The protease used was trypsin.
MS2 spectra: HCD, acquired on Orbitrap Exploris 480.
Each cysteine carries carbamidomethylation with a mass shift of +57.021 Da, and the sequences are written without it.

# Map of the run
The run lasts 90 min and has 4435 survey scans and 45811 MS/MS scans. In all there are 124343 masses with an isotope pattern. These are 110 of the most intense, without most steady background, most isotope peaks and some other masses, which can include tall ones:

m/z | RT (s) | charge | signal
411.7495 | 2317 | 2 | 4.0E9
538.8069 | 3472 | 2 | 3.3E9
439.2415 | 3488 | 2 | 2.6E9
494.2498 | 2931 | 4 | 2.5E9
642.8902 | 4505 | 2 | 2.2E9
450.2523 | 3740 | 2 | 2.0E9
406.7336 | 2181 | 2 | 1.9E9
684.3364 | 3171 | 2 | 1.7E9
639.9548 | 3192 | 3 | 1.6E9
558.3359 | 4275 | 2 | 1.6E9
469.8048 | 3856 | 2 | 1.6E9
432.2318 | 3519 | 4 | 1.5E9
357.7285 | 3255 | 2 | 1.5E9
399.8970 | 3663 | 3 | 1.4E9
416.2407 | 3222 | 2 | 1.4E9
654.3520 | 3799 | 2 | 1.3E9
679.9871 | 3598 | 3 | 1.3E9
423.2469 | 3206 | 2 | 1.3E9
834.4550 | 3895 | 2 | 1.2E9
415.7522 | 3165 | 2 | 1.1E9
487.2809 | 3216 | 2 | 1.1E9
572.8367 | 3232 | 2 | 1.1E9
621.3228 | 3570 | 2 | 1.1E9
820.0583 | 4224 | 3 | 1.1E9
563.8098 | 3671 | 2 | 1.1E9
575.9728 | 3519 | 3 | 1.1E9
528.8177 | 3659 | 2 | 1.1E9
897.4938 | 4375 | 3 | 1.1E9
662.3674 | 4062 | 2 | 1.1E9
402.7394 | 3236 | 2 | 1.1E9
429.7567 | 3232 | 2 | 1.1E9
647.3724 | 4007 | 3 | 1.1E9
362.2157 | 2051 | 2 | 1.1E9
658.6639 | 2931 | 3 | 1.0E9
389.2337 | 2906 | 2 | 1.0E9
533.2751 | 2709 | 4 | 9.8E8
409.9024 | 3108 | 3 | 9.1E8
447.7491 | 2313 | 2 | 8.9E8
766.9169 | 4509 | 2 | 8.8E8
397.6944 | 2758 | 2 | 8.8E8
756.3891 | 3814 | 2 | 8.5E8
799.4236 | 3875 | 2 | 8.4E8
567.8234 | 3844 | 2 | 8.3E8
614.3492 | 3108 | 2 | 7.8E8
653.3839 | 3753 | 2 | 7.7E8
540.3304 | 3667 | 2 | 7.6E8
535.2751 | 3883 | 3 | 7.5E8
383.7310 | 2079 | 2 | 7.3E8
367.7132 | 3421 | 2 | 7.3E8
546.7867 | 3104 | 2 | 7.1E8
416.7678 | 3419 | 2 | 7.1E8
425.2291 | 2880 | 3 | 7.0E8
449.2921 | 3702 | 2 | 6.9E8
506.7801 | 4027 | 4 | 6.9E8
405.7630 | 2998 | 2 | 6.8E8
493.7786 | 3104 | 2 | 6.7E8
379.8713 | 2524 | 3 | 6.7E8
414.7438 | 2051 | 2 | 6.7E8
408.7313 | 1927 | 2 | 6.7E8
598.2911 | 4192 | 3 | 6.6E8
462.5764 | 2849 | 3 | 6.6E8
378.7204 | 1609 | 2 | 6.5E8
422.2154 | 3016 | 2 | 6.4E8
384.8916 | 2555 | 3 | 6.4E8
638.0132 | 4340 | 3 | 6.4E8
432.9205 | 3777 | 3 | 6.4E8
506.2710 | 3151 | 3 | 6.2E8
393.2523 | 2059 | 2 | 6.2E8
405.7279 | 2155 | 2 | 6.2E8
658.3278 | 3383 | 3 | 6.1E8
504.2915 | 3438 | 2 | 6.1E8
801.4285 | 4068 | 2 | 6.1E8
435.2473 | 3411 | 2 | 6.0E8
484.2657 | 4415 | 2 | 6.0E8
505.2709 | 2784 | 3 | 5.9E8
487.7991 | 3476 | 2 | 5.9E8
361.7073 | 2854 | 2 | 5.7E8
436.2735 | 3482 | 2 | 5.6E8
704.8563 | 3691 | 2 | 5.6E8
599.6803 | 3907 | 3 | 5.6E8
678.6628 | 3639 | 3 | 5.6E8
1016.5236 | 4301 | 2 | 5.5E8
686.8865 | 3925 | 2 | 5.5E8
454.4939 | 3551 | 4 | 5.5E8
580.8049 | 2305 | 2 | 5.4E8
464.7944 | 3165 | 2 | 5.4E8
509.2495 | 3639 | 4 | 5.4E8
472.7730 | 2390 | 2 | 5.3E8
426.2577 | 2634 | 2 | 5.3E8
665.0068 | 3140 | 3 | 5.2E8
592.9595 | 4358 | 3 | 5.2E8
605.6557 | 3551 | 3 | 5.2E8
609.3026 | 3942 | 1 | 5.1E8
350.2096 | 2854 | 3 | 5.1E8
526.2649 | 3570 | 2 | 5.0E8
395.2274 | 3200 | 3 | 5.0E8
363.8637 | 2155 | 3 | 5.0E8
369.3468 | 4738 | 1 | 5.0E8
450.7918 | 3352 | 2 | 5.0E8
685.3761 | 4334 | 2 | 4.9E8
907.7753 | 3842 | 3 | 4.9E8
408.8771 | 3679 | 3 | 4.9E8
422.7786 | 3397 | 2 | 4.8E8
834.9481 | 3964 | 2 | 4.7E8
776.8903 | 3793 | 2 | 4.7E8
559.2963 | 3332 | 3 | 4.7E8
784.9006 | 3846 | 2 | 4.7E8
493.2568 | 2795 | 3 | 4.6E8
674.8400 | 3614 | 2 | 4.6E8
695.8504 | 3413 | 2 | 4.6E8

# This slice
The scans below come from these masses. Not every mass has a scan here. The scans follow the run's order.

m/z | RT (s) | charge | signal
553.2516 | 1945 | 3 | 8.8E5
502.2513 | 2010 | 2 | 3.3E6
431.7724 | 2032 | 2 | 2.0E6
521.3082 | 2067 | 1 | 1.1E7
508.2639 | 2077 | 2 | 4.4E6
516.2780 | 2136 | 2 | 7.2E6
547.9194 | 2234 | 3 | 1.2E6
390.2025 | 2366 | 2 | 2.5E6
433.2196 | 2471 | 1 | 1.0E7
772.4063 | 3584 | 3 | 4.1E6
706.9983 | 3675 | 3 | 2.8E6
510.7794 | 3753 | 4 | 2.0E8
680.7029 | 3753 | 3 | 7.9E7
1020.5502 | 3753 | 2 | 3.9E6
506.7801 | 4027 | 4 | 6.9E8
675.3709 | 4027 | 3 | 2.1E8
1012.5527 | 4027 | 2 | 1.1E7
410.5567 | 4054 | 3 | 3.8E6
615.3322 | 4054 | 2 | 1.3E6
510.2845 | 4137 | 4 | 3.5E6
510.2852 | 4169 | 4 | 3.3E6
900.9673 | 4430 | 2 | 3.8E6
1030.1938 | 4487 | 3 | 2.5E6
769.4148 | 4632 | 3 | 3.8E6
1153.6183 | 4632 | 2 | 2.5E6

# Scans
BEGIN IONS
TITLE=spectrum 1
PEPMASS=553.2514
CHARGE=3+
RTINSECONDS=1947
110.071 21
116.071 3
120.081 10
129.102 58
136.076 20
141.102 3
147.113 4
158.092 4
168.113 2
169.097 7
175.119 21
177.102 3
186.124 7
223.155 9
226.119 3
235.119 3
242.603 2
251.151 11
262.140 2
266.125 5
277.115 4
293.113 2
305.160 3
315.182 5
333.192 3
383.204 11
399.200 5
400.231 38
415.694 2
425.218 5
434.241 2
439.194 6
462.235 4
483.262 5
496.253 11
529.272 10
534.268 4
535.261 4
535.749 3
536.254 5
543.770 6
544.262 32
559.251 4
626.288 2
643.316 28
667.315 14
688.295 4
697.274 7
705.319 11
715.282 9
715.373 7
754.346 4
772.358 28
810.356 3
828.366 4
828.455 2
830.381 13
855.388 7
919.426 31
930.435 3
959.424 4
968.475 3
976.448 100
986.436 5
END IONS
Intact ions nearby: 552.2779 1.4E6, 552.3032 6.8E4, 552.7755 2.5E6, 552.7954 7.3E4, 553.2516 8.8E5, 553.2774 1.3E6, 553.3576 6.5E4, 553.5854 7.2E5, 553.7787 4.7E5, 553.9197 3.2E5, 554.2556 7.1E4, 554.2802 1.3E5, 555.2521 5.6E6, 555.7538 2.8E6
Matched peaks:
110.071,immonium H
129.102,y1-H2O
136.076,immonium Y
147.113,y1
242.603,b4^2
262.140,y2
266.125,b2
277.115,b5-H2O^2
399.200,y3
415.694,y7^2
496.253,y4
535.261,y10-H2O^2
535.749,y10-NH3^2
544.262,y10^2
667.315,y6
688.295,y13-NH3^2
697.274,b7-H2O
715.282,b7
810.356,b8-H2O
828.366,b8
830.381,y7
Best candidate: HQAM[Oxidation]SGSLYGNPHDK
Est. probability: 99%

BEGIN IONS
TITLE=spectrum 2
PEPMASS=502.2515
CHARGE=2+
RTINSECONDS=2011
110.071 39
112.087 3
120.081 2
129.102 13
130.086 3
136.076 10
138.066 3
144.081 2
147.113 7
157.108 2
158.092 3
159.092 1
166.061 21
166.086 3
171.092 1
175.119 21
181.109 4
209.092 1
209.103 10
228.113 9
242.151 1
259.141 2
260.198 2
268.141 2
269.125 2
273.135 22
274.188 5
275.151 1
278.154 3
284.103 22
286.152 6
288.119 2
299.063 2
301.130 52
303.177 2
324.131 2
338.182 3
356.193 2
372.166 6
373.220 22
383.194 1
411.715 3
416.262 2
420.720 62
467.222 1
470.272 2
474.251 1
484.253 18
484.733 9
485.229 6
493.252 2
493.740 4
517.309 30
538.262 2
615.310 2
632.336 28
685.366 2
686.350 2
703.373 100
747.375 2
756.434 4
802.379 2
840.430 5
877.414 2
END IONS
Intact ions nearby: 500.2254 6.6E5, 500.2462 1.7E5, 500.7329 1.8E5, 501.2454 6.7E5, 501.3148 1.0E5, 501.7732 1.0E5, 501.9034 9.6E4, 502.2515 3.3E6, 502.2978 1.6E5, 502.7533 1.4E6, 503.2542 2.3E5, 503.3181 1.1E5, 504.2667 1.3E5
Matched peaks:
110.071,immonium H
112.087,immonium R-NH3
136.076,immonium Y
157.108,y1-H2O
158.092,y1-NH3
175.119,y1
181.109,HA-CO internal
209.103,HA internal
242.151,LQ internal
273.135,a2
286.152,y2-NH3
288.119,ADT internal
301.130,b2
303.177,y2
324.131,HAD internal
372.166,b3
411.715,y7-H2O^2
416.262,y3
420.720,y7^2
493.740,p-NH3^2
517.309,y4
615.310,y5-NH3
632.336,y5
685.366,y6-H2O
686.350,y6-NH3
703.373,y6
840.430,y7
Best candidate: YHADTLQR
Est. probability: 99%

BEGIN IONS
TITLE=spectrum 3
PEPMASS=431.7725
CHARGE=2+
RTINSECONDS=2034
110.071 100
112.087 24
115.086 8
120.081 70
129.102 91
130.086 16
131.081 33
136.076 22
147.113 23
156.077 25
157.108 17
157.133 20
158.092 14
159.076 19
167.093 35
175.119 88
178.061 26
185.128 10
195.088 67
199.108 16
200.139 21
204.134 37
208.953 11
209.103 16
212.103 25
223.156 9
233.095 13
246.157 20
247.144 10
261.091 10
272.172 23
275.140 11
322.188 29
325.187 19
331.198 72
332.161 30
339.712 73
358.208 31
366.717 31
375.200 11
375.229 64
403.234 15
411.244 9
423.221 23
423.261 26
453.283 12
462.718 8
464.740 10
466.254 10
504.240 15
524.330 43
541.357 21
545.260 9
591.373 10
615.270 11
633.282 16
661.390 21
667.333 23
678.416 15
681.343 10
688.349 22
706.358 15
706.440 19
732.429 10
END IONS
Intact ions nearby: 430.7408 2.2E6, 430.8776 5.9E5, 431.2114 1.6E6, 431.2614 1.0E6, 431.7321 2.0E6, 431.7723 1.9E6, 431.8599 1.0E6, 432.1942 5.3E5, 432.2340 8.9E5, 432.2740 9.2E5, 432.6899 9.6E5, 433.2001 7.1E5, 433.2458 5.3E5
Matched peaks:
110.071,immonium H
112.087,immonium R-NH3
157.108,y1-H2O
157.133,a2
158.092,y1-NH3
175.119,y1
185.128,b2
209.103,AH internal
272.172,y2
322.188,b3
331.198,y5-NH3^2
339.712,y5^2
366.717,y6-NH3^2
375.229,y6^2
411.244,y3-NH3
423.261,p-NH3^2
524.330,y4-NH3
541.357,y4
591.373,b5
661.390,y5-NH3
678.416,y5
732.429,y6-NH3
Best candidate: IAHLRPR
Est. probability: 95%

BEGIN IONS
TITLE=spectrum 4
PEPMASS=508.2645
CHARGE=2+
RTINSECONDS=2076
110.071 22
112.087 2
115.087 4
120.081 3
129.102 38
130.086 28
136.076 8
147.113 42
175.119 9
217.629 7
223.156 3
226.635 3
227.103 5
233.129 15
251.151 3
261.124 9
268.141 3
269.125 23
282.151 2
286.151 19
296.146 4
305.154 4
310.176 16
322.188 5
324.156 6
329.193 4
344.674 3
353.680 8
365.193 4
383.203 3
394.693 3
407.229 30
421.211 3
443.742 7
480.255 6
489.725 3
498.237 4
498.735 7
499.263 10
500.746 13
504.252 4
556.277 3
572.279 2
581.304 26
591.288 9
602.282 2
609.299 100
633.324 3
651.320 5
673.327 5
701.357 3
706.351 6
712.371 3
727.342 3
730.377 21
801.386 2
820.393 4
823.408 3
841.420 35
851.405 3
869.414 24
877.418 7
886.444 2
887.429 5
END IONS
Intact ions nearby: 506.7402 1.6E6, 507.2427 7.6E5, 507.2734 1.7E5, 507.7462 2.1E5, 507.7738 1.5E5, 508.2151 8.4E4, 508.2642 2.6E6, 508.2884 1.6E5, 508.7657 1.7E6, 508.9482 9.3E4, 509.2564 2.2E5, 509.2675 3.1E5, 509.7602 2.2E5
Matched peaks:
112.087,immonium R-NH3
129.102,y1-H2O
130.086,y1-NH3
136.076,immonium Y
147.113,y1
227.103,PE internal
233.129,PY-CO internal
261.124,PY internal
268.141,b2-H2O
269.125,b2-NH3
286.151,b2
296.146,b5-H2O^2
305.154,b5^2
310.176,y2
324.156,PPE internal
344.674,b6-H2O^2
353.680,b6^2
365.193,b3-H2O
383.203,b3
407.229,y3
421.211,PPEP internal
443.742,y7^2
480.255,b4
499.263,p-H2O^2
581.304,a5
591.288,b5-H2O
609.299,b5
633.324,y5
706.351,b6
712.371,y6-H2O
730.377,y6
841.420,a7
851.405,b7-H2O
869.414,b7
Best candidate: ERPPEPYK
Est. probability: 99%

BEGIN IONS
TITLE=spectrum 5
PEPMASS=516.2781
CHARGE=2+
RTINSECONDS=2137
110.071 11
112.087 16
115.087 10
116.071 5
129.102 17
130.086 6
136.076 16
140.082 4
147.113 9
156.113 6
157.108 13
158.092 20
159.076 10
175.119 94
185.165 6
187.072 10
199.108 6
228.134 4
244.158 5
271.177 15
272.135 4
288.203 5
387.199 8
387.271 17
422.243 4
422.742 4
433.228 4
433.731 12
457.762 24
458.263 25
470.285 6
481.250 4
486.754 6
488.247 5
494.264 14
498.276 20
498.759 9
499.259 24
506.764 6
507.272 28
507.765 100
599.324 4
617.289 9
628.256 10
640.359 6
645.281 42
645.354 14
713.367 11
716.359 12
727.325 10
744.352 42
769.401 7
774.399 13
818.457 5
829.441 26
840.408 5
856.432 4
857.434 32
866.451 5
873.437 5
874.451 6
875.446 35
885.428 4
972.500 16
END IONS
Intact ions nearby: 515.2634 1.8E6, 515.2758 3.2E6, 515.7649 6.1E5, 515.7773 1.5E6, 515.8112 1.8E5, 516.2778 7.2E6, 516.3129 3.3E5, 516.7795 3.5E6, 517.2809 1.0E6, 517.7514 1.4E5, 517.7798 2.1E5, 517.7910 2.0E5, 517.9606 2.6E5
Matched peaks:
112.087,immonium R-NH3
157.108,y1-H2O
158.092,y1-NH3
175.119,y1
271.177,y2-NH3
288.203,y2
387.199,b3
387.271,y3
507.272,p-H2O^2
507.765,p-NH3^2
617.289,a5
628.256,b5-NH3
645.281,b5
645.354,y5
716.359,a6
727.325,b6-NH3
744.352,b6
774.399,y6
829.441,a7
840.408,b7-NH3
857.434,b7
875.446,y7
Best candidate: RTEEEVLR
Est. probability: 99%

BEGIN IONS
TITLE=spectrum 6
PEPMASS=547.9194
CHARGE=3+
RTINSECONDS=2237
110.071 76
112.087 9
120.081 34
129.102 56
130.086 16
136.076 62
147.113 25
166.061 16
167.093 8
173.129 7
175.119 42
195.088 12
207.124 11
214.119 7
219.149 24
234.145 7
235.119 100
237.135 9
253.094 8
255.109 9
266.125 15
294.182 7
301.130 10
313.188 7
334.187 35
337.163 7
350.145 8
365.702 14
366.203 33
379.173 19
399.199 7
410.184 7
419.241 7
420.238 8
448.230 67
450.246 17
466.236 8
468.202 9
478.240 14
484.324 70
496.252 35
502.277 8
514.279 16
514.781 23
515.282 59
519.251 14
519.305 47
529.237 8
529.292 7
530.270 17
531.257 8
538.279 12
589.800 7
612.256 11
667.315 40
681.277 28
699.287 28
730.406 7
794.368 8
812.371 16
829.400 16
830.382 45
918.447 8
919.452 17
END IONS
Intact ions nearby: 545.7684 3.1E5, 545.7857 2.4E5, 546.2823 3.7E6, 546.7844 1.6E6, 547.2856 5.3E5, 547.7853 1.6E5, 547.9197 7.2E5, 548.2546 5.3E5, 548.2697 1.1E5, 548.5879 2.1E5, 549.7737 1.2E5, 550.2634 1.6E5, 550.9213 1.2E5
Against scan 1, the neutral mass is about 16.00 Da lighter. Shared peaks include that scan's b2, y1, y3, y4, y6 and y7. Shifted by that mass: that scan's b7 to 699.287, b8 to 812.371.
Matched peaks:
110.071,immonium H
129.102,y1-H2O
130.086,y1-NH3
136.076,immonium Y
147.113,y1
266.125,b2
337.163,b3
350.145,b7^2
399.199,y3
468.202,b4
478.240,y4-H2O
496.252,y4
612.256,b6
667.315,y6
681.277,b7-H2O
699.287,b7
794.368,b8-H2O
812.371,b8
830.382,y7
Best candidate: HQAMSGSLYGNPHDK
Est. probability: 99%

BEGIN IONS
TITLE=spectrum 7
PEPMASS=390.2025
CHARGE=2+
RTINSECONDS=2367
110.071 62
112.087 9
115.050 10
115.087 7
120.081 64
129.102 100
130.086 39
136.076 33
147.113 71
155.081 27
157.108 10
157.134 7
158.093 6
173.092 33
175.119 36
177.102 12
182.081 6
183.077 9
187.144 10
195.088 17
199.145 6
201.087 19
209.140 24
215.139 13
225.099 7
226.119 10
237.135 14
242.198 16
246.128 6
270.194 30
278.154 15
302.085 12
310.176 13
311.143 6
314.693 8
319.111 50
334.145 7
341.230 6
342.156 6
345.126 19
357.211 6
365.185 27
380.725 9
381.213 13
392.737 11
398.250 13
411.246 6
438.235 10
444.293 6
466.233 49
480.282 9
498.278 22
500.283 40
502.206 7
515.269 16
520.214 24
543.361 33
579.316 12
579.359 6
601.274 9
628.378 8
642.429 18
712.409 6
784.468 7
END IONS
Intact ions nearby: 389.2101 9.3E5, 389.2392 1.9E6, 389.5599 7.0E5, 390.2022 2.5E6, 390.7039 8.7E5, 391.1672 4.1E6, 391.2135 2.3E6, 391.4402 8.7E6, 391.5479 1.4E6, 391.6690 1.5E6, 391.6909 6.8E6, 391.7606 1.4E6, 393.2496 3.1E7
Matched peaks:
129.102,y1-H2O
130.086,y1-NH3
147.113,y1
173.092,a2
183.077,b2-H2O
201.087,b2
278.154,y2
365.185,y3
466.233,y4
579.316,y5
Best candidate: EALTSMK
Est. probability: 98%

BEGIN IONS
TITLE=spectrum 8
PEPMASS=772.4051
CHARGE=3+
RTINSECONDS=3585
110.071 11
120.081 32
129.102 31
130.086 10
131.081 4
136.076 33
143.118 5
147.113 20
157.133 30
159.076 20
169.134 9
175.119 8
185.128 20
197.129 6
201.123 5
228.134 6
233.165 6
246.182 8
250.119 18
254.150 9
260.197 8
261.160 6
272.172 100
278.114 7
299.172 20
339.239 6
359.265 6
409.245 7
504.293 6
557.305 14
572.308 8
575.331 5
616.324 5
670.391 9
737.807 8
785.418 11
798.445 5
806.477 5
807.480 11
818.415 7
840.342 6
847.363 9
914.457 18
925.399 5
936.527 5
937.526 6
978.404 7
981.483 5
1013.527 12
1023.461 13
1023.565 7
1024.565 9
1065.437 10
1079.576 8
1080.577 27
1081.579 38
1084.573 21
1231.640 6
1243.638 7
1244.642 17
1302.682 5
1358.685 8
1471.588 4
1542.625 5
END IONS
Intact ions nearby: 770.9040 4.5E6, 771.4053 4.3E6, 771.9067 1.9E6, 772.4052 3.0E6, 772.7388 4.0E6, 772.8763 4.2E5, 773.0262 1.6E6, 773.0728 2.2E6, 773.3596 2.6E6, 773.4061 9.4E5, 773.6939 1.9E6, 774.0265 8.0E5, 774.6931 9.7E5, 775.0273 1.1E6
Matched peaks:
120.081,immonium F
175.119,y1
272.172,y2
557.305,y5
616.324,b12^2
670.391,y6
785.418,y7
798.445,b8
914.457,y8
1013.527,y9
1084.573,b11
1231.640,b12
1302.682,b13
Best candidate: KVGVQQGTTGQFAVEDLGIDPR
Est. probability: 90%
Probable co-eluting peptide: ALNYGSEGYNIVLK/2 at m/z 770.90, with y1 147.113, b2 185.128, y2 260.197, b3 299.172, y3 359.265, y7 806.477, y10 1079.576

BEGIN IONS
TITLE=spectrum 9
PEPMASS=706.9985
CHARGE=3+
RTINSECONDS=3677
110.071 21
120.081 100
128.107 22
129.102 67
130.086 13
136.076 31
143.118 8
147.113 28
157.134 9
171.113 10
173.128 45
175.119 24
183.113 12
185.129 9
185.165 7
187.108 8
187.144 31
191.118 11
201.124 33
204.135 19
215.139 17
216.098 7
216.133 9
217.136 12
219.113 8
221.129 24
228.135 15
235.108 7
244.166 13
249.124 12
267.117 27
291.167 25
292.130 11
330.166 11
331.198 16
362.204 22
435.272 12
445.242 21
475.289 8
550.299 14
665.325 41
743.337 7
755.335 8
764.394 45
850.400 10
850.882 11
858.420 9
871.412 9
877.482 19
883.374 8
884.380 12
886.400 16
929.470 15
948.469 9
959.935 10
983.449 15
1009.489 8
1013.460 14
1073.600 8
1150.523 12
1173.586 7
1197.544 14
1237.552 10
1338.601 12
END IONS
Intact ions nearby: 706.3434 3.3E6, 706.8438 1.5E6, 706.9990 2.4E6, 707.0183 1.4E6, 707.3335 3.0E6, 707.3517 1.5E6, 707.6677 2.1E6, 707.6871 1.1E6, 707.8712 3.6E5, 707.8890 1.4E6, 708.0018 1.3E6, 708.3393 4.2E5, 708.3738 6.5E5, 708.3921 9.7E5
Matched peaks:
110.071,immonium H
120.081,immonium F
129.102,y1-H2O
130.086,y1-NH3
136.076,immonium Y
147.113,y1
157.134,IA-CO internal
173.128,a2
183.113,b2-H2O
185.129,IA internal
187.108,y2-NH3
191.118,FA-CO internal
201.124,b2
204.135,y2
216.098,NT internal
219.113,FA internal
221.129,TF-CO internal
249.124,TF internal
291.167,y3
362.204,y4
475.289,y5
743.337,y13^2
850.400,y8
850.882,y15^2
886.400,y16^2
959.935,y17^2
1013.460,y9
1150.523,y10
1237.552,y11
1338.601,y12
Best candidate: VTFANTFTSHYDEMIASGK
Est. probability: 99%

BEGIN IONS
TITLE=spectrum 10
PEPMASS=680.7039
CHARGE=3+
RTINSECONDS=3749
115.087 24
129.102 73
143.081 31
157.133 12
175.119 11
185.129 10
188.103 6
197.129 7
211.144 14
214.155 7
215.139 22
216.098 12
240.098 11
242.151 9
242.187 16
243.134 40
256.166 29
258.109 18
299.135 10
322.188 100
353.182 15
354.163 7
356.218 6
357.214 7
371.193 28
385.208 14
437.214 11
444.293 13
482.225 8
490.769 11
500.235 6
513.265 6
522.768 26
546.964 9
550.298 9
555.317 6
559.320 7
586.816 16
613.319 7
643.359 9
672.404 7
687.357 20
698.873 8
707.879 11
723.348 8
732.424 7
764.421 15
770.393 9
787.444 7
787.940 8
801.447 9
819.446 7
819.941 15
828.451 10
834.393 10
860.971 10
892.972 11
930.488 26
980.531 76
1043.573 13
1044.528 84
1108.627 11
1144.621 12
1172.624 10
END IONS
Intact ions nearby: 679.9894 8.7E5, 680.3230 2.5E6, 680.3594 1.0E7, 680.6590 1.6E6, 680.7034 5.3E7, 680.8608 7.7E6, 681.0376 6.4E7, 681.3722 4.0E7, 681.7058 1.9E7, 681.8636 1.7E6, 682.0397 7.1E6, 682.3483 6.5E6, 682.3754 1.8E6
Matched peaks:
115.087,a2
143.081,b2
157.133,AL-CO internal
175.119,y1
185.129,AL internal
211.144,PI internal
214.155,QL-CO internal
215.139,LE-CO internal
240.098,EQ-H2O internal
242.151,QL internal
242.187,LK internal
243.134,LE internal
256.166,b3
258.109,EQ internal
322.188,y2
353.182,LEQ-H2O internal
356.218,LEL internal
357.214,a4
371.193,LEQ internal
385.208,b4
437.214,y3
490.769,y8-CH4SO^2
500.235,EQLE internal
513.265,b5
522.768,y8^2
550.298,y4
586.816,y9^2
643.359,y10^2
687.357,y5
698.873,y11-H2O^2
707.879,y11^2
723.348,PIM[Oxidation]HLD internal
732.424,y12-CH4SO^2
764.421,y12^2
770.393,y6-CH4SO
819.446,y13-H2O^2
819.941,y13-NH3^2
828.451,y13^2
834.393,y6
860.971,y14-CH4SO^2
892.972,y14^2
980.531,y8-CH4SO
1044.528,y8
1108.627,y9-CH4SO
1172.624,y9
Best candidate: AALEQLELKPIM[Oxidation]HLDFR
Est. probability: 99%

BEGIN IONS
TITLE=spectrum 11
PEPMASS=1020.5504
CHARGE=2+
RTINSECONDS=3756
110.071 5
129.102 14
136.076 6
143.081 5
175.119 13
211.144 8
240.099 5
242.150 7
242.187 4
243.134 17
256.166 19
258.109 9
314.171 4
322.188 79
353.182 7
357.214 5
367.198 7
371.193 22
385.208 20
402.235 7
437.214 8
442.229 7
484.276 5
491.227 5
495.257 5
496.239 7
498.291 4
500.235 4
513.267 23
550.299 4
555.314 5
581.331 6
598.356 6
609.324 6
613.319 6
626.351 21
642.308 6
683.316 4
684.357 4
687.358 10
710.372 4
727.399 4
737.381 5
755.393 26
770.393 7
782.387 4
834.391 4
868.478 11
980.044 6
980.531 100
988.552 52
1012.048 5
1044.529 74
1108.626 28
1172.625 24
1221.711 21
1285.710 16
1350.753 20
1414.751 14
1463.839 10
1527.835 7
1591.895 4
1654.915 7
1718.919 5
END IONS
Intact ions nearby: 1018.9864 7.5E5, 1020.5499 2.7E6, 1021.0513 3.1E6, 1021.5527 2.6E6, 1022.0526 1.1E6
Same neutral mass as scan 10, in a different charge state and at about the same time. Recurring here: scan 10's y1, y2, y3, y4, y5, y6, y8 and y9.
Matched peaks:
110.071,immonium H
143.081,b2
175.119,y1
211.144,PI internal
240.099,EQ-H2O internal
242.150,QL internal
242.187,LK internal
243.134,LE internal
256.166,b3
258.109,EQ internal
314.171,ALE internal
322.188,y2
353.182,LEQ-H2O internal
357.214,a4
367.198,b4-H2O
371.193,LEQ internal
385.208,b4
437.214,y3
442.229,ALEQ internal
484.276,LEQL internal
495.257,b5-H2O
496.239,b5-NH3
500.235,EQLE internal
513.267,b5
550.299,y4
598.356,a6
609.324,b6-NH3
626.351,b6
687.358,y5
727.399,a7
737.381,b7-H2O
755.393,b7
770.393,y6-CH4SO
834.391,y6
868.478,b8
980.531,y8-CH4SO
988.552,p-CH4SO^2
1044.529,y8
1108.626,y9-CH4SO
1172.625,y9
1221.711,y10-CH4SO
1285.710,y10
1350.753,y11-CH4SO
1414.751,y11
1463.839,y12-CH4SO
1527.835,y12
1591.895,y13-CH4SO
1654.915,b15-CH4SO
1718.919,b15
Best candidate: AALEQLELKPIM[Oxidation]HLDFR
Est. probability: 99%

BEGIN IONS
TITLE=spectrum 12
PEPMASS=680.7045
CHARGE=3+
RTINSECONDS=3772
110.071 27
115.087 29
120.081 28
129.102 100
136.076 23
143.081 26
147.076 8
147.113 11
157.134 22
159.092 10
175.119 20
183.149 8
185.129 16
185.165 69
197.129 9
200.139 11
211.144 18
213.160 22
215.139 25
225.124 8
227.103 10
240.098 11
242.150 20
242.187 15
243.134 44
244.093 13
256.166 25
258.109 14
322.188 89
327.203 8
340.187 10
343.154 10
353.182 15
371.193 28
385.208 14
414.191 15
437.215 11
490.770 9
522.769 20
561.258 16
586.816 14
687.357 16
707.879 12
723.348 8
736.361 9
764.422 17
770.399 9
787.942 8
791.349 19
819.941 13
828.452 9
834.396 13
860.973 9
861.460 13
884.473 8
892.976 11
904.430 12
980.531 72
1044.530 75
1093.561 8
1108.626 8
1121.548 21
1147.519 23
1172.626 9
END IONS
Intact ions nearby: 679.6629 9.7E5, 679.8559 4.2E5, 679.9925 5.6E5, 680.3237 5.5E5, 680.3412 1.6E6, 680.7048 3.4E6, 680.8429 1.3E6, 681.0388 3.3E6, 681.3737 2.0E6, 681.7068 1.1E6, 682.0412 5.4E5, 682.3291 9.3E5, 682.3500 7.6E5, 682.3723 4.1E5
Same precursor as scan 10 and at about the same time. Recurring here: that scan's y8, y8^2, y9, y9^2, y11^2, y12^2, y13^2 and y14^2.
Matched peaks:
110.071,immonium H
115.087,a2
120.081,immonium F
143.081,b2
175.119,y1
256.166,b3
322.188,y2
353.182,LEQ-H2O internal
371.193,LEQ internal
385.208,b4
437.215,y3
490.770,y8-CH4SO^2
522.769,y8^2
586.816,y9^2
687.357,y5
707.879,y11^2
723.348,PIM[Oxidation]HLD internal
764.422,y12^2
770.399,y6-CH4SO
819.941,y13-NH3^2
828.452,y13^2
834.396,y6
860.973,y14-CH4SO^2
892.976,y14^2
980.531,y8-CH4SO
1044.530,y8
1108.626,y9-CH4SO
1172.626,y9
Best candidate: AALEQLELKPIM[Oxidation]HLDFR
Est. probability: 99%

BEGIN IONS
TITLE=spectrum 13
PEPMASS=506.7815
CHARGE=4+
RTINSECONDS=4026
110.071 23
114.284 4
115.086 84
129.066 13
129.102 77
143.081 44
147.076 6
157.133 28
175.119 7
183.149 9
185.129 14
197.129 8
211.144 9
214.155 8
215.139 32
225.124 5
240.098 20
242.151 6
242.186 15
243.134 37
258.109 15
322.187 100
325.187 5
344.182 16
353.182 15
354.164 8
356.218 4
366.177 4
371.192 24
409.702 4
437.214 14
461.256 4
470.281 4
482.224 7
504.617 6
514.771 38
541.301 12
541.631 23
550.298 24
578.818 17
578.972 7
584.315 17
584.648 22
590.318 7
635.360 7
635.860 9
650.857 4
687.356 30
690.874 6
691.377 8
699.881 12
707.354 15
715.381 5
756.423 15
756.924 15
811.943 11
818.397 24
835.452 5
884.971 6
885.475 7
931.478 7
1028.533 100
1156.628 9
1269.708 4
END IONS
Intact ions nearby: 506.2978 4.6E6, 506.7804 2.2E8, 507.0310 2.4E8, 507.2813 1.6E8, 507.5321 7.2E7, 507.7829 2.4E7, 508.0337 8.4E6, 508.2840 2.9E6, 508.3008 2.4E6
Against scan 11, this peptide measures about 15.99 Da lighter. Recurring here: that scan's b2, y1, y2, y3, y4 and y5. Shifted by that mass: that scan's y6 to 818.397, y8 to 1028.533, y9 to 1156.628, y10 to 1269.708.
Matched peaks:
110.071,immonium H
115.086,a2
143.081,b2
157.133,AL-CO internal
175.119,y1
183.149,PI-CO internal
185.129,AL internal
211.144,PI internal
214.155,QL-CO internal
215.139,LE-CO internal
225.124,LE-H2O internal
240.098,EQ-H2O internal
242.151,QL internal
242.186,LK internal
243.134,LE internal
258.109,EQ internal
322.187,y2
344.182,y5^2
353.182,LEQ-H2O internal
356.218,LEL internal
366.177,HLD internal
371.192,LEQ internal
409.702,y6^2
437.214,y3
470.281,KPIM internal
504.617,y12^3
514.771,y8^2
550.298,y4
578.818,y9^2
590.318,y14^3
635.360,y10^2
635.860,y10^2+i
687.356,y5
690.874,y11-H2O^2
691.377,y11-H2O^2+i
699.881,y11^2
707.354,PIMHLD internal
756.423,y12^2
756.924,y12^2+i
811.943,y13-NH3^2
818.397,y6
884.971,y14^2
885.475,y14^2+i
931.478,y7
1028.533,y8
1156.628,y9
1269.708,y10
Best candidate: AALEQLELKPIMHLDFR
Est. probability: 99%

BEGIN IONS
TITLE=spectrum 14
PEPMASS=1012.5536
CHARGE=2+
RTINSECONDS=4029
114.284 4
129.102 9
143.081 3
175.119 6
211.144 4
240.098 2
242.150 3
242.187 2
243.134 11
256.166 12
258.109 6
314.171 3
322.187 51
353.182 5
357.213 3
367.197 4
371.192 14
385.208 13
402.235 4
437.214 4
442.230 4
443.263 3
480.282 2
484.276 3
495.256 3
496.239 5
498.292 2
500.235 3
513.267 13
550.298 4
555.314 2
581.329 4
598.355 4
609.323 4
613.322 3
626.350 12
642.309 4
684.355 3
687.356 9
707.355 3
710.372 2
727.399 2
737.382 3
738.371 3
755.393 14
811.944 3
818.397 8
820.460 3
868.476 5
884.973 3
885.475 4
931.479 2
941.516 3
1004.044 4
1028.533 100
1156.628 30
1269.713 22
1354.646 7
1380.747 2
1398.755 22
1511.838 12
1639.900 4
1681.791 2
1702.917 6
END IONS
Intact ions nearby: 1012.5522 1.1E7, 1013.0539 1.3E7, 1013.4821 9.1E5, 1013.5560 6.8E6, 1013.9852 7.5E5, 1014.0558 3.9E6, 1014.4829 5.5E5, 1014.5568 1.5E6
The same neutral mass as scan 13, in a different charge state and at about the same time. Recurring here: that scan's y4, y5, y6, y7, y8, y9, y10 and y14^2.
Matched peaks:
143.081,b2
175.119,y1
211.144,PI internal
240.098,EQ-H2O internal
242.150,QL internal
242.187,LK internal
243.134,LE internal
256.166,b3
258.109,EQ internal
314.171,ALE internal
322.187,y2
353.182,LEQ-H2O internal
357.213,a4
367.197,b4-H2O
371.192,LEQ internal
385.208,b4
437.214,y3
442.230,ALEQ internal
484.276,LEQL internal
495.256,b5-H2O
496.239,b5-NH3
500.235,EQLE internal
513.267,b5
550.298,y4
598.355,a6
609.323,b6-NH3
626.350,b6
687.356,y5
707.355,PIMHLD internal
727.399,a7
737.382,b7-H2O
738.371,b7-NH3
755.393,b7
811.944,y13-NH3^2
818.397,y6
820.460,y13^2
868.476,b8
884.973,y14^2
885.475,y14^2+i
931.479,y7
941.516,y15^2
1004.044,p-NH3^2
1028.533,y8
1156.628,y9
1269.713,y10
1380.747,y11-H2O
1398.755,y11
1511.838,y12
1639.900,y13
1702.917,b15
Best candidate: AALEQLELKPIMHLDFR
Est. probability: 99%

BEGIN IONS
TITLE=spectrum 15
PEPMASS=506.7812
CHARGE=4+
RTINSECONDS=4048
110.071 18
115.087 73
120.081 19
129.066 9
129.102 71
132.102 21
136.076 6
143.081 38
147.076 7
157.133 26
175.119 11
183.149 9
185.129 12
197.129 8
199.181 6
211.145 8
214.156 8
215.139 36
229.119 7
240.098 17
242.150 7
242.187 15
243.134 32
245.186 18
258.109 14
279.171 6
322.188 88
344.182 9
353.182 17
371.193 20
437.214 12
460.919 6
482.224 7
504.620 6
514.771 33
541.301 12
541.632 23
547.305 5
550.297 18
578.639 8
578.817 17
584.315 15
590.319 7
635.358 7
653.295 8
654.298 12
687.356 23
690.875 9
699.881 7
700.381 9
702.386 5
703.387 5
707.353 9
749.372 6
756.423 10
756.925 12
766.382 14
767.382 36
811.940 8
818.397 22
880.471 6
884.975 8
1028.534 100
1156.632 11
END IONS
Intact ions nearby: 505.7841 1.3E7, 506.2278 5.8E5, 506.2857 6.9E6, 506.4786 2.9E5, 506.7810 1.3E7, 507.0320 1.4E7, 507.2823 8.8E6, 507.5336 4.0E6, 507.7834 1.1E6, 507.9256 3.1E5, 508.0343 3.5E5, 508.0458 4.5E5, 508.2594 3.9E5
The same precursor as scan 13 and at about the same time. Shared peaks include that scan's y9, y9^2, y10^2, y11^2, y12^2, y12^3, y14^2 and y14^3.
Matched peaks:
110.071,immonium H
115.087,a2
120.081,immonium F
143.081,b2
157.133,AL-CO internal
175.119,y1
183.149,PI-CO internal
185.129,AL internal
211.145,PI internal
214.156,QL-CO internal
215.139,LE-CO internal
229.119,LD internal
240.098,EQ-H2O internal
242.150,QL internal
242.187,LK internal
243.134,LE internal
258.109,EQ internal
322.188,y2
344.182,y5^2
353.182,LEQ-H2O internal
371.193,LEQ internal
437.214,y3
504.620,y12^3
514.771,y8^2
547.305,y13^3
550.297,y4
578.817,y9^2
590.319,y14^3
635.358,y10^2
687.356,y5
690.875,y11-H2O^2
699.881,y11^2
700.381,y11^2+i
707.353,PIMHLD internal
756.423,y12^2
756.925,y12^2+i
811.940,y13-NH3^2
818.397,y6
884.975,y14^2
1028.534,y8
1156.632,y9
Best candidate: AALEQLELKPIMHLDFR
Est. probability: 99%

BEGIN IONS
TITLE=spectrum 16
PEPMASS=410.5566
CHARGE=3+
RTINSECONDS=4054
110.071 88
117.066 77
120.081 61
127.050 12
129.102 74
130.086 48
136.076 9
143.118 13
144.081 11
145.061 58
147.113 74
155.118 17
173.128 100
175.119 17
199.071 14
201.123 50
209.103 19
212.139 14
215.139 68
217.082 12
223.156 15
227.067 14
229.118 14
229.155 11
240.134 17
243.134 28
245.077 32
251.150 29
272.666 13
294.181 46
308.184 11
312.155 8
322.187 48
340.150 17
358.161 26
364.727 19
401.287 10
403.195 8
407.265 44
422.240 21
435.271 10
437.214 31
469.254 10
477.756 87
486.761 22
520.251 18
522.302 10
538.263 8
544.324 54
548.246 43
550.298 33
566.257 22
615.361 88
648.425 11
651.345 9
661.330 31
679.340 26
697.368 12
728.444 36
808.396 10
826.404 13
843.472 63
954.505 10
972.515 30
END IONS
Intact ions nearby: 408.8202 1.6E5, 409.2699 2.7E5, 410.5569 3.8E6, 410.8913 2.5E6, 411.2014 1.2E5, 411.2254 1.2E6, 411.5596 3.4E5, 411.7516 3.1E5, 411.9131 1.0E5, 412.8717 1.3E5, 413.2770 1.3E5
Matched peaks:
110.071,immonium H
117.066,a2
120.081,immonium F
127.050,b2-H2O
129.102,y1-H2O
130.086,y1-NH3
145.061,b2
147.113,y1
173.128,SL-CO internal
201.123,SL internal
209.103,AH internal
215.139,LE-CO internal
217.082,ED-CO internal
223.156,HL-CO internal
227.067,ED-H2O internal
229.118,DL internal
240.134,b3-H2O
243.134,LE internal
245.077,ED internal
251.150,HL internal
272.666,y4^2
294.181,y2
308.184,y5^2
322.187,LAH internal
340.150,LED-H2O internal
358.161,LED internal
364.727,y6^2
403.195,b8-H2O^2
407.265,y3
422.240,y7^2
435.271,LAHL internal
437.214,DLAH internal
469.254,AHLF internal
477.756,y8-H2O^2
486.761,y8^2
544.324,y4
615.361,y5
728.444,y6
843.472,y7
954.505,y8-H2O
972.515,y8
Best candidate: GSLEDLAHLFK
Est. probability: 99%

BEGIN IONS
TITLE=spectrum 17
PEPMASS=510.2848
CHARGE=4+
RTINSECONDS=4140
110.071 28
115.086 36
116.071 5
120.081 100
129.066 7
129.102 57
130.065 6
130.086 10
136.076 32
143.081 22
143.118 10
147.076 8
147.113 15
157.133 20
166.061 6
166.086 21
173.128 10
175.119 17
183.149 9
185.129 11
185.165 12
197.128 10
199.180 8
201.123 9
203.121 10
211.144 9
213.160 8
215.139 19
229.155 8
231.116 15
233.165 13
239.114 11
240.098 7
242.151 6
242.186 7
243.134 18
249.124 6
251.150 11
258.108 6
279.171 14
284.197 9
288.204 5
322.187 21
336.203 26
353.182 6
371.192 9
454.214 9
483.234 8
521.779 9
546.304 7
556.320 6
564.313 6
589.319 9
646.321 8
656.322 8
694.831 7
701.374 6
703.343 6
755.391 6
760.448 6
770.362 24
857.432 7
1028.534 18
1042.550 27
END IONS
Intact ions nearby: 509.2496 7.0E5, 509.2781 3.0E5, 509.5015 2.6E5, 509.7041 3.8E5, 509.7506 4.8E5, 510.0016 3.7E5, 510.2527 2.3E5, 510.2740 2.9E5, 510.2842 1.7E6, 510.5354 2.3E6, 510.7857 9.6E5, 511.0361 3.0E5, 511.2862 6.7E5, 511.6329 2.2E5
Matched peaks: no ion series assigned
Best candidate: unidentified

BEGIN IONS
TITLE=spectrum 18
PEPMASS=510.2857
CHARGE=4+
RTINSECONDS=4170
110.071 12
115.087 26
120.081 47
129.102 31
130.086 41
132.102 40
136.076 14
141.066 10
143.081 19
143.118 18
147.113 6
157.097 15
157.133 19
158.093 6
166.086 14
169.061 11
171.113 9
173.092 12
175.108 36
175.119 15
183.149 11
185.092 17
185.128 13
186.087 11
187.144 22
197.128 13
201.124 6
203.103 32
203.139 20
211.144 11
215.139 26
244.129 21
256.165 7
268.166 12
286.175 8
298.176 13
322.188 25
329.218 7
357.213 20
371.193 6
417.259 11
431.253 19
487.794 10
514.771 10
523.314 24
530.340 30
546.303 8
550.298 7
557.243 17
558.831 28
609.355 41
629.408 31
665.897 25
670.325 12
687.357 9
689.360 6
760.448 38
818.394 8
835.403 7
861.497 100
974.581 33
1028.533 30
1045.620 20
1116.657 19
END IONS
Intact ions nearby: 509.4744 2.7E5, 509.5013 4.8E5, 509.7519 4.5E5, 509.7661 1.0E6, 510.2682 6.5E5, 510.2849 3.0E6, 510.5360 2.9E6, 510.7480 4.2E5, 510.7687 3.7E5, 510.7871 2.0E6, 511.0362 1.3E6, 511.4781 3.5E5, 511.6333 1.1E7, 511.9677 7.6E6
Matched peaks:
110.071,immonium H
115.087,a2
120.081,immonium F
143.081,b2
158.093,y1-NH3
175.119,y1
256.165,b3
322.188,y2
514.771,y8^2
550.298,y4
670.325,y5-NH3
687.357,y5
818.394,y6
1028.533,y8
Best candidate: AALEQLE[Methyl]LKPIMHLDFR
Est. probability: 35%
Other contenders: AALE[Methyl]QLELKPIMHLDFR, probability 30%; AALEQLELK[Methyl]PIMHLDFR, probability 5%; something else, probability 30%
The fragments leave the site open.

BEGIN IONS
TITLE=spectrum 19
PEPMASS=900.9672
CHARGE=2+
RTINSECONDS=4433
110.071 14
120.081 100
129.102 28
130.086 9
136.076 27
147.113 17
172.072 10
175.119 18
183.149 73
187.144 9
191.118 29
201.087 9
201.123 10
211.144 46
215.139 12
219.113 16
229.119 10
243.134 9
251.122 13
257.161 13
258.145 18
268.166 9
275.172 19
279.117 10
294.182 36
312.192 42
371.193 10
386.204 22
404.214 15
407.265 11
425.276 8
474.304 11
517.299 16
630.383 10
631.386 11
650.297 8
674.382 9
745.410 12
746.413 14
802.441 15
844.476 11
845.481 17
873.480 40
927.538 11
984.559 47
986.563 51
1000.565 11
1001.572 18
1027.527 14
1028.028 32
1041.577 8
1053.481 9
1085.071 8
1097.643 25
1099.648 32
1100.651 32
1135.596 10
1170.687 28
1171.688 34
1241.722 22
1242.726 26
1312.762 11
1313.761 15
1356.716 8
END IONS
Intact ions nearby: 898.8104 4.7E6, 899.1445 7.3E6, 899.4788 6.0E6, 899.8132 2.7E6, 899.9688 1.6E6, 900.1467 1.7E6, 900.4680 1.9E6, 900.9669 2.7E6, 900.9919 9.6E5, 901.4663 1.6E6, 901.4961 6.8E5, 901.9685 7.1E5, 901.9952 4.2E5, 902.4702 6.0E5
Matched peaks:
172.072,b2
175.119,y1
474.304,y4
674.382,y6
802.441,y7
873.480,y8
986.563,y9
1099.648,y10
1100.651,y10+i
1170.687,y11
1171.688,y11+i
1241.722,y12
1242.726,y12+i
1312.762,y13
1313.761,y13+i
Best candidate: GNADEAAAILAQAESVIR via the M+2 peak
Est. probability: 80%
Other contenders: GN[Deamidated]ADEAAAILAQAESVIR via the M+1 peak, probability 5%
A deamidated peptide is hard to tell from a heavier isotope of the unmodified one.

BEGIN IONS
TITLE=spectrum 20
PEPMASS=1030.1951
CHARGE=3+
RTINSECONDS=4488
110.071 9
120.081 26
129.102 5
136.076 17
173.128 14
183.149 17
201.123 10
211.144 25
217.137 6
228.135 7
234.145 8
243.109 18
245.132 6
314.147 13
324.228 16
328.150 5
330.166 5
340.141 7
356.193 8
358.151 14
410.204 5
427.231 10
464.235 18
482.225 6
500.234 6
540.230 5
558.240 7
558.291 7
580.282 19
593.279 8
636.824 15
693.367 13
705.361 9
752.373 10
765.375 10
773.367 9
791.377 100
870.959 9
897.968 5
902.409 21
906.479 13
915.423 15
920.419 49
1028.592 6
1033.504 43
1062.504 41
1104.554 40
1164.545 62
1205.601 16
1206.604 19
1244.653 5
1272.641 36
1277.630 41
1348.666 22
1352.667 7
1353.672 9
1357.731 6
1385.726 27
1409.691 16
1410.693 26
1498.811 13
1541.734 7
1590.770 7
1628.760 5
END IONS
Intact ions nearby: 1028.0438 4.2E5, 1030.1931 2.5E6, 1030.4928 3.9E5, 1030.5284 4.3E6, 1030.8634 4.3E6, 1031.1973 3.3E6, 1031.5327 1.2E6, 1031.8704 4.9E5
Matched peaks:
110.071,immonium H
120.081,immonium F
129.102,y1-H2O
136.076,immonium Y
173.128,TV-CO internal
183.149,PL-CO internal
201.123,TV internal
211.144,PL internal
217.137,IM-CO internal
228.135,IN internal
234.145,y2
243.109,NQ internal
245.132,IM internal
314.147,NQA internal
324.228,PLI internal
328.150,EPT internal
340.141,b3-H2O
356.193,INQ internal
358.151,b3
410.204,VYF internal
427.231,INQA internal
464.235,y4
558.240,PTETE internal
558.291,PPTVY internal
580.282,b10^2
593.279,y5
636.824,b11^2
693.367,b12^2
705.361,PPTVYF internal
752.373,b7
773.367,y7-H2O
791.377,y7
870.959,b15^2
897.968,b16-NH3^2
902.409,y8-H2O
906.479,b16^2
920.419,y8
1033.504,y9
1062.504,b9
1164.545,y10
1244.653,a11
1272.641,b11
1277.630,y11
1348.666,y12
1357.731,a12
1385.726,b12
1498.811,b13
1590.770,y14
Best candidate: GYHPPTVYFPLIINQAIMIEPTETESK
Est. probability: 99%

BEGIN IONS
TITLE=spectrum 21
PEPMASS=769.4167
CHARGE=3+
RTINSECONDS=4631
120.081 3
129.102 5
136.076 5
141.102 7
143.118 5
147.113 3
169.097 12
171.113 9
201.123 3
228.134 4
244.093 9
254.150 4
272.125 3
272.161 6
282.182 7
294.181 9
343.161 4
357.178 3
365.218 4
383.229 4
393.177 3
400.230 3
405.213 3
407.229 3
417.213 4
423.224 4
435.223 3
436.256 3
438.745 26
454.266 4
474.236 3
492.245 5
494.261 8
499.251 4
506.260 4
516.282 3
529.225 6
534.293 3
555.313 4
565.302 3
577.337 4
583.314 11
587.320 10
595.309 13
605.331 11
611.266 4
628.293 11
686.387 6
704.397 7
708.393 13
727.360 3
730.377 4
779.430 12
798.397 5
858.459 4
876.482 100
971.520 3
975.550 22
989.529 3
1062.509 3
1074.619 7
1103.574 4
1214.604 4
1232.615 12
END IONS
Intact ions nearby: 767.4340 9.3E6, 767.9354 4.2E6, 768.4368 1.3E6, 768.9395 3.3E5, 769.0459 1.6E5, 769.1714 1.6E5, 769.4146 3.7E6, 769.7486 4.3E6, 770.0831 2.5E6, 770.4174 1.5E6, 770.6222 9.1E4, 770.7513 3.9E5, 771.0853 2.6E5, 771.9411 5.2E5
Matched peaks:
120.081,immonium F
129.102,y1-H2O
136.076,immonium Y
141.102,PA-CO internal
143.118,a2
147.113,y1
169.097,PA internal
171.113,b2
228.134,LN internal
244.093,NE internal
254.150,b3-H2O
272.125,VGD internal
272.161,b3
282.182,PAL internal
294.181,y2
343.161,DLN internal
357.178,LNE internal
383.229,PALT internal
393.177,ATYG internal
405.213,y3-H2O
407.229,a4
417.213,b4-H2O
423.224,y3
435.223,b4
438.745,y8^2
454.266,PALTA internal
474.236,b5-H2O
492.245,b5
494.261,y4
577.337,a6
587.320,b6-H2O
595.309,y5
605.331,b6
686.387,b7-H2O
704.397,b7
708.393,y6
779.430,y7
876.482,y8
971.520,b10-H2O
975.550,y9
989.529,b10
1074.619,y10
1103.574,b11
1214.604,b12-H2O
1232.615,b12
Best candidate: VATYGIVGDLNEVVPALTAEFK
Est. probability: 99%

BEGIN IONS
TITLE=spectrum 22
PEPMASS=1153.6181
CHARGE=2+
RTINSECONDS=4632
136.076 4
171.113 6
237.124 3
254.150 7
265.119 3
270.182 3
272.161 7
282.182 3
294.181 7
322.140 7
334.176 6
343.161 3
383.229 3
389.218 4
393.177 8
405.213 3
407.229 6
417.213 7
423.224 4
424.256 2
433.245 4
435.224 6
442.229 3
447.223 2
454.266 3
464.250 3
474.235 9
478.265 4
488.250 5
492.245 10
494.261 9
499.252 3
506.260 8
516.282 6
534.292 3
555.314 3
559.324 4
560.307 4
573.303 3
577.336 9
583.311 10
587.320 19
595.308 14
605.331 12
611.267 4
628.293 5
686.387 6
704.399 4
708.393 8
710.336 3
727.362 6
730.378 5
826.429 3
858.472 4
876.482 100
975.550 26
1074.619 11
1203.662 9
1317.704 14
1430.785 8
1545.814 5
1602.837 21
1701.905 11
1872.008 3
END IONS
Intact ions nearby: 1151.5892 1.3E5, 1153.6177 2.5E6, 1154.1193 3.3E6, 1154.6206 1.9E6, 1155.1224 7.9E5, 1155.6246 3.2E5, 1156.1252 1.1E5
The same neutral mass as scan 21, in a different charge state and at about the same time. The peaks in common include that scan's y2, y3, y4, y5, y6, y8, y9 and y10.
Matched peaks:
136.076,immonium Y
171.113,b2
237.124,TY-CO internal
254.150,b3-H2O
265.119,TY internal
270.182,GIV internal
272.161,b3
282.182,PAL internal
294.181,y2
322.140,TYG internal
334.176,YGI internal
343.161,DLN internal
383.229,PALT internal
393.177,ATYG internal
405.213,y3-H2O
407.229,a4
417.213,b4-H2O
423.224,y3
433.245,YGIV internal
435.224,b4
442.229,NEVV internal
454.266,PALTA internal
464.250,a5
474.235,b5-H2O
492.245,b5
494.261,y4
577.336,a6
583.311,PALTAE internal
587.320,b6-H2O
595.308,y5
605.331,b6
686.387,b7-H2O
704.399,b7
708.393,y6
858.472,y8-H2O
876.482,y8
975.550,y9
1074.619,y10
1203.662,y11
1317.704,y12
1430.785,y13
1545.814,y14
1602.837,y15
1701.905,y16
1872.008,y18
Best candidate: VATYGIVGDLNEVVPALTAEFK
Est. probability: 99%

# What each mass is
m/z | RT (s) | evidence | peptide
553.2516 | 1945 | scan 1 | HQAM[Oxidation]SGSLYGNPHDK
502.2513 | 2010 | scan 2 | YHADTLQR
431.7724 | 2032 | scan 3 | IAHLRPR
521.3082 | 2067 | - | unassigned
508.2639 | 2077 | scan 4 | ERPPEPYK
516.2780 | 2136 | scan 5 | RTEEEVLR
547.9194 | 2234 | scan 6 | HQAMSGSLYGNPHDK
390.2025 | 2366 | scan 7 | EALTSMK
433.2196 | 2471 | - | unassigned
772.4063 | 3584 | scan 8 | KVGVQQGTTGQFAVEDLGIDPR
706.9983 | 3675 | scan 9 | VTFANTFTSHYDEMIASGK
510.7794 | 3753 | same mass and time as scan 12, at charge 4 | AALEQLELKPIM[Oxidation]HLDFR
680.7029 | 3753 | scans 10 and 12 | AALEQLELKPIM[Oxidation]HLDFR
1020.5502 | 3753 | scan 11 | AALEQLELKPIM[Oxidation]HLDFR
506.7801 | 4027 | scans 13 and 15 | AALEQLELKPIMHLDFR
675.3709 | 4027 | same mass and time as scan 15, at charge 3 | AALEQLELKPIMHLDFR
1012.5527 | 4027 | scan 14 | AALEQLELKPIMHLDFR
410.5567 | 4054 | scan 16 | GSLEDLAHLFK
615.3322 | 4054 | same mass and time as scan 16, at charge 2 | GSLEDLAHLFK
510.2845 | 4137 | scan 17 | unassigned
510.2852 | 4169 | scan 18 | AALEQLE[Methyl]LKPIMHLDFR (only a guess)
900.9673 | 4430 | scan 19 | GNADEAAAILAQAESVIR via the M+2 peak (uncertain)
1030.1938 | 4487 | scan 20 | GYHPPTVYFPLIINQAIMIEPTETESK
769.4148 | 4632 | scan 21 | VATYGIVGDLNEVVPALTAEFK
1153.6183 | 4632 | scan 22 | VATYGIVGDLNEVVPALTAEFK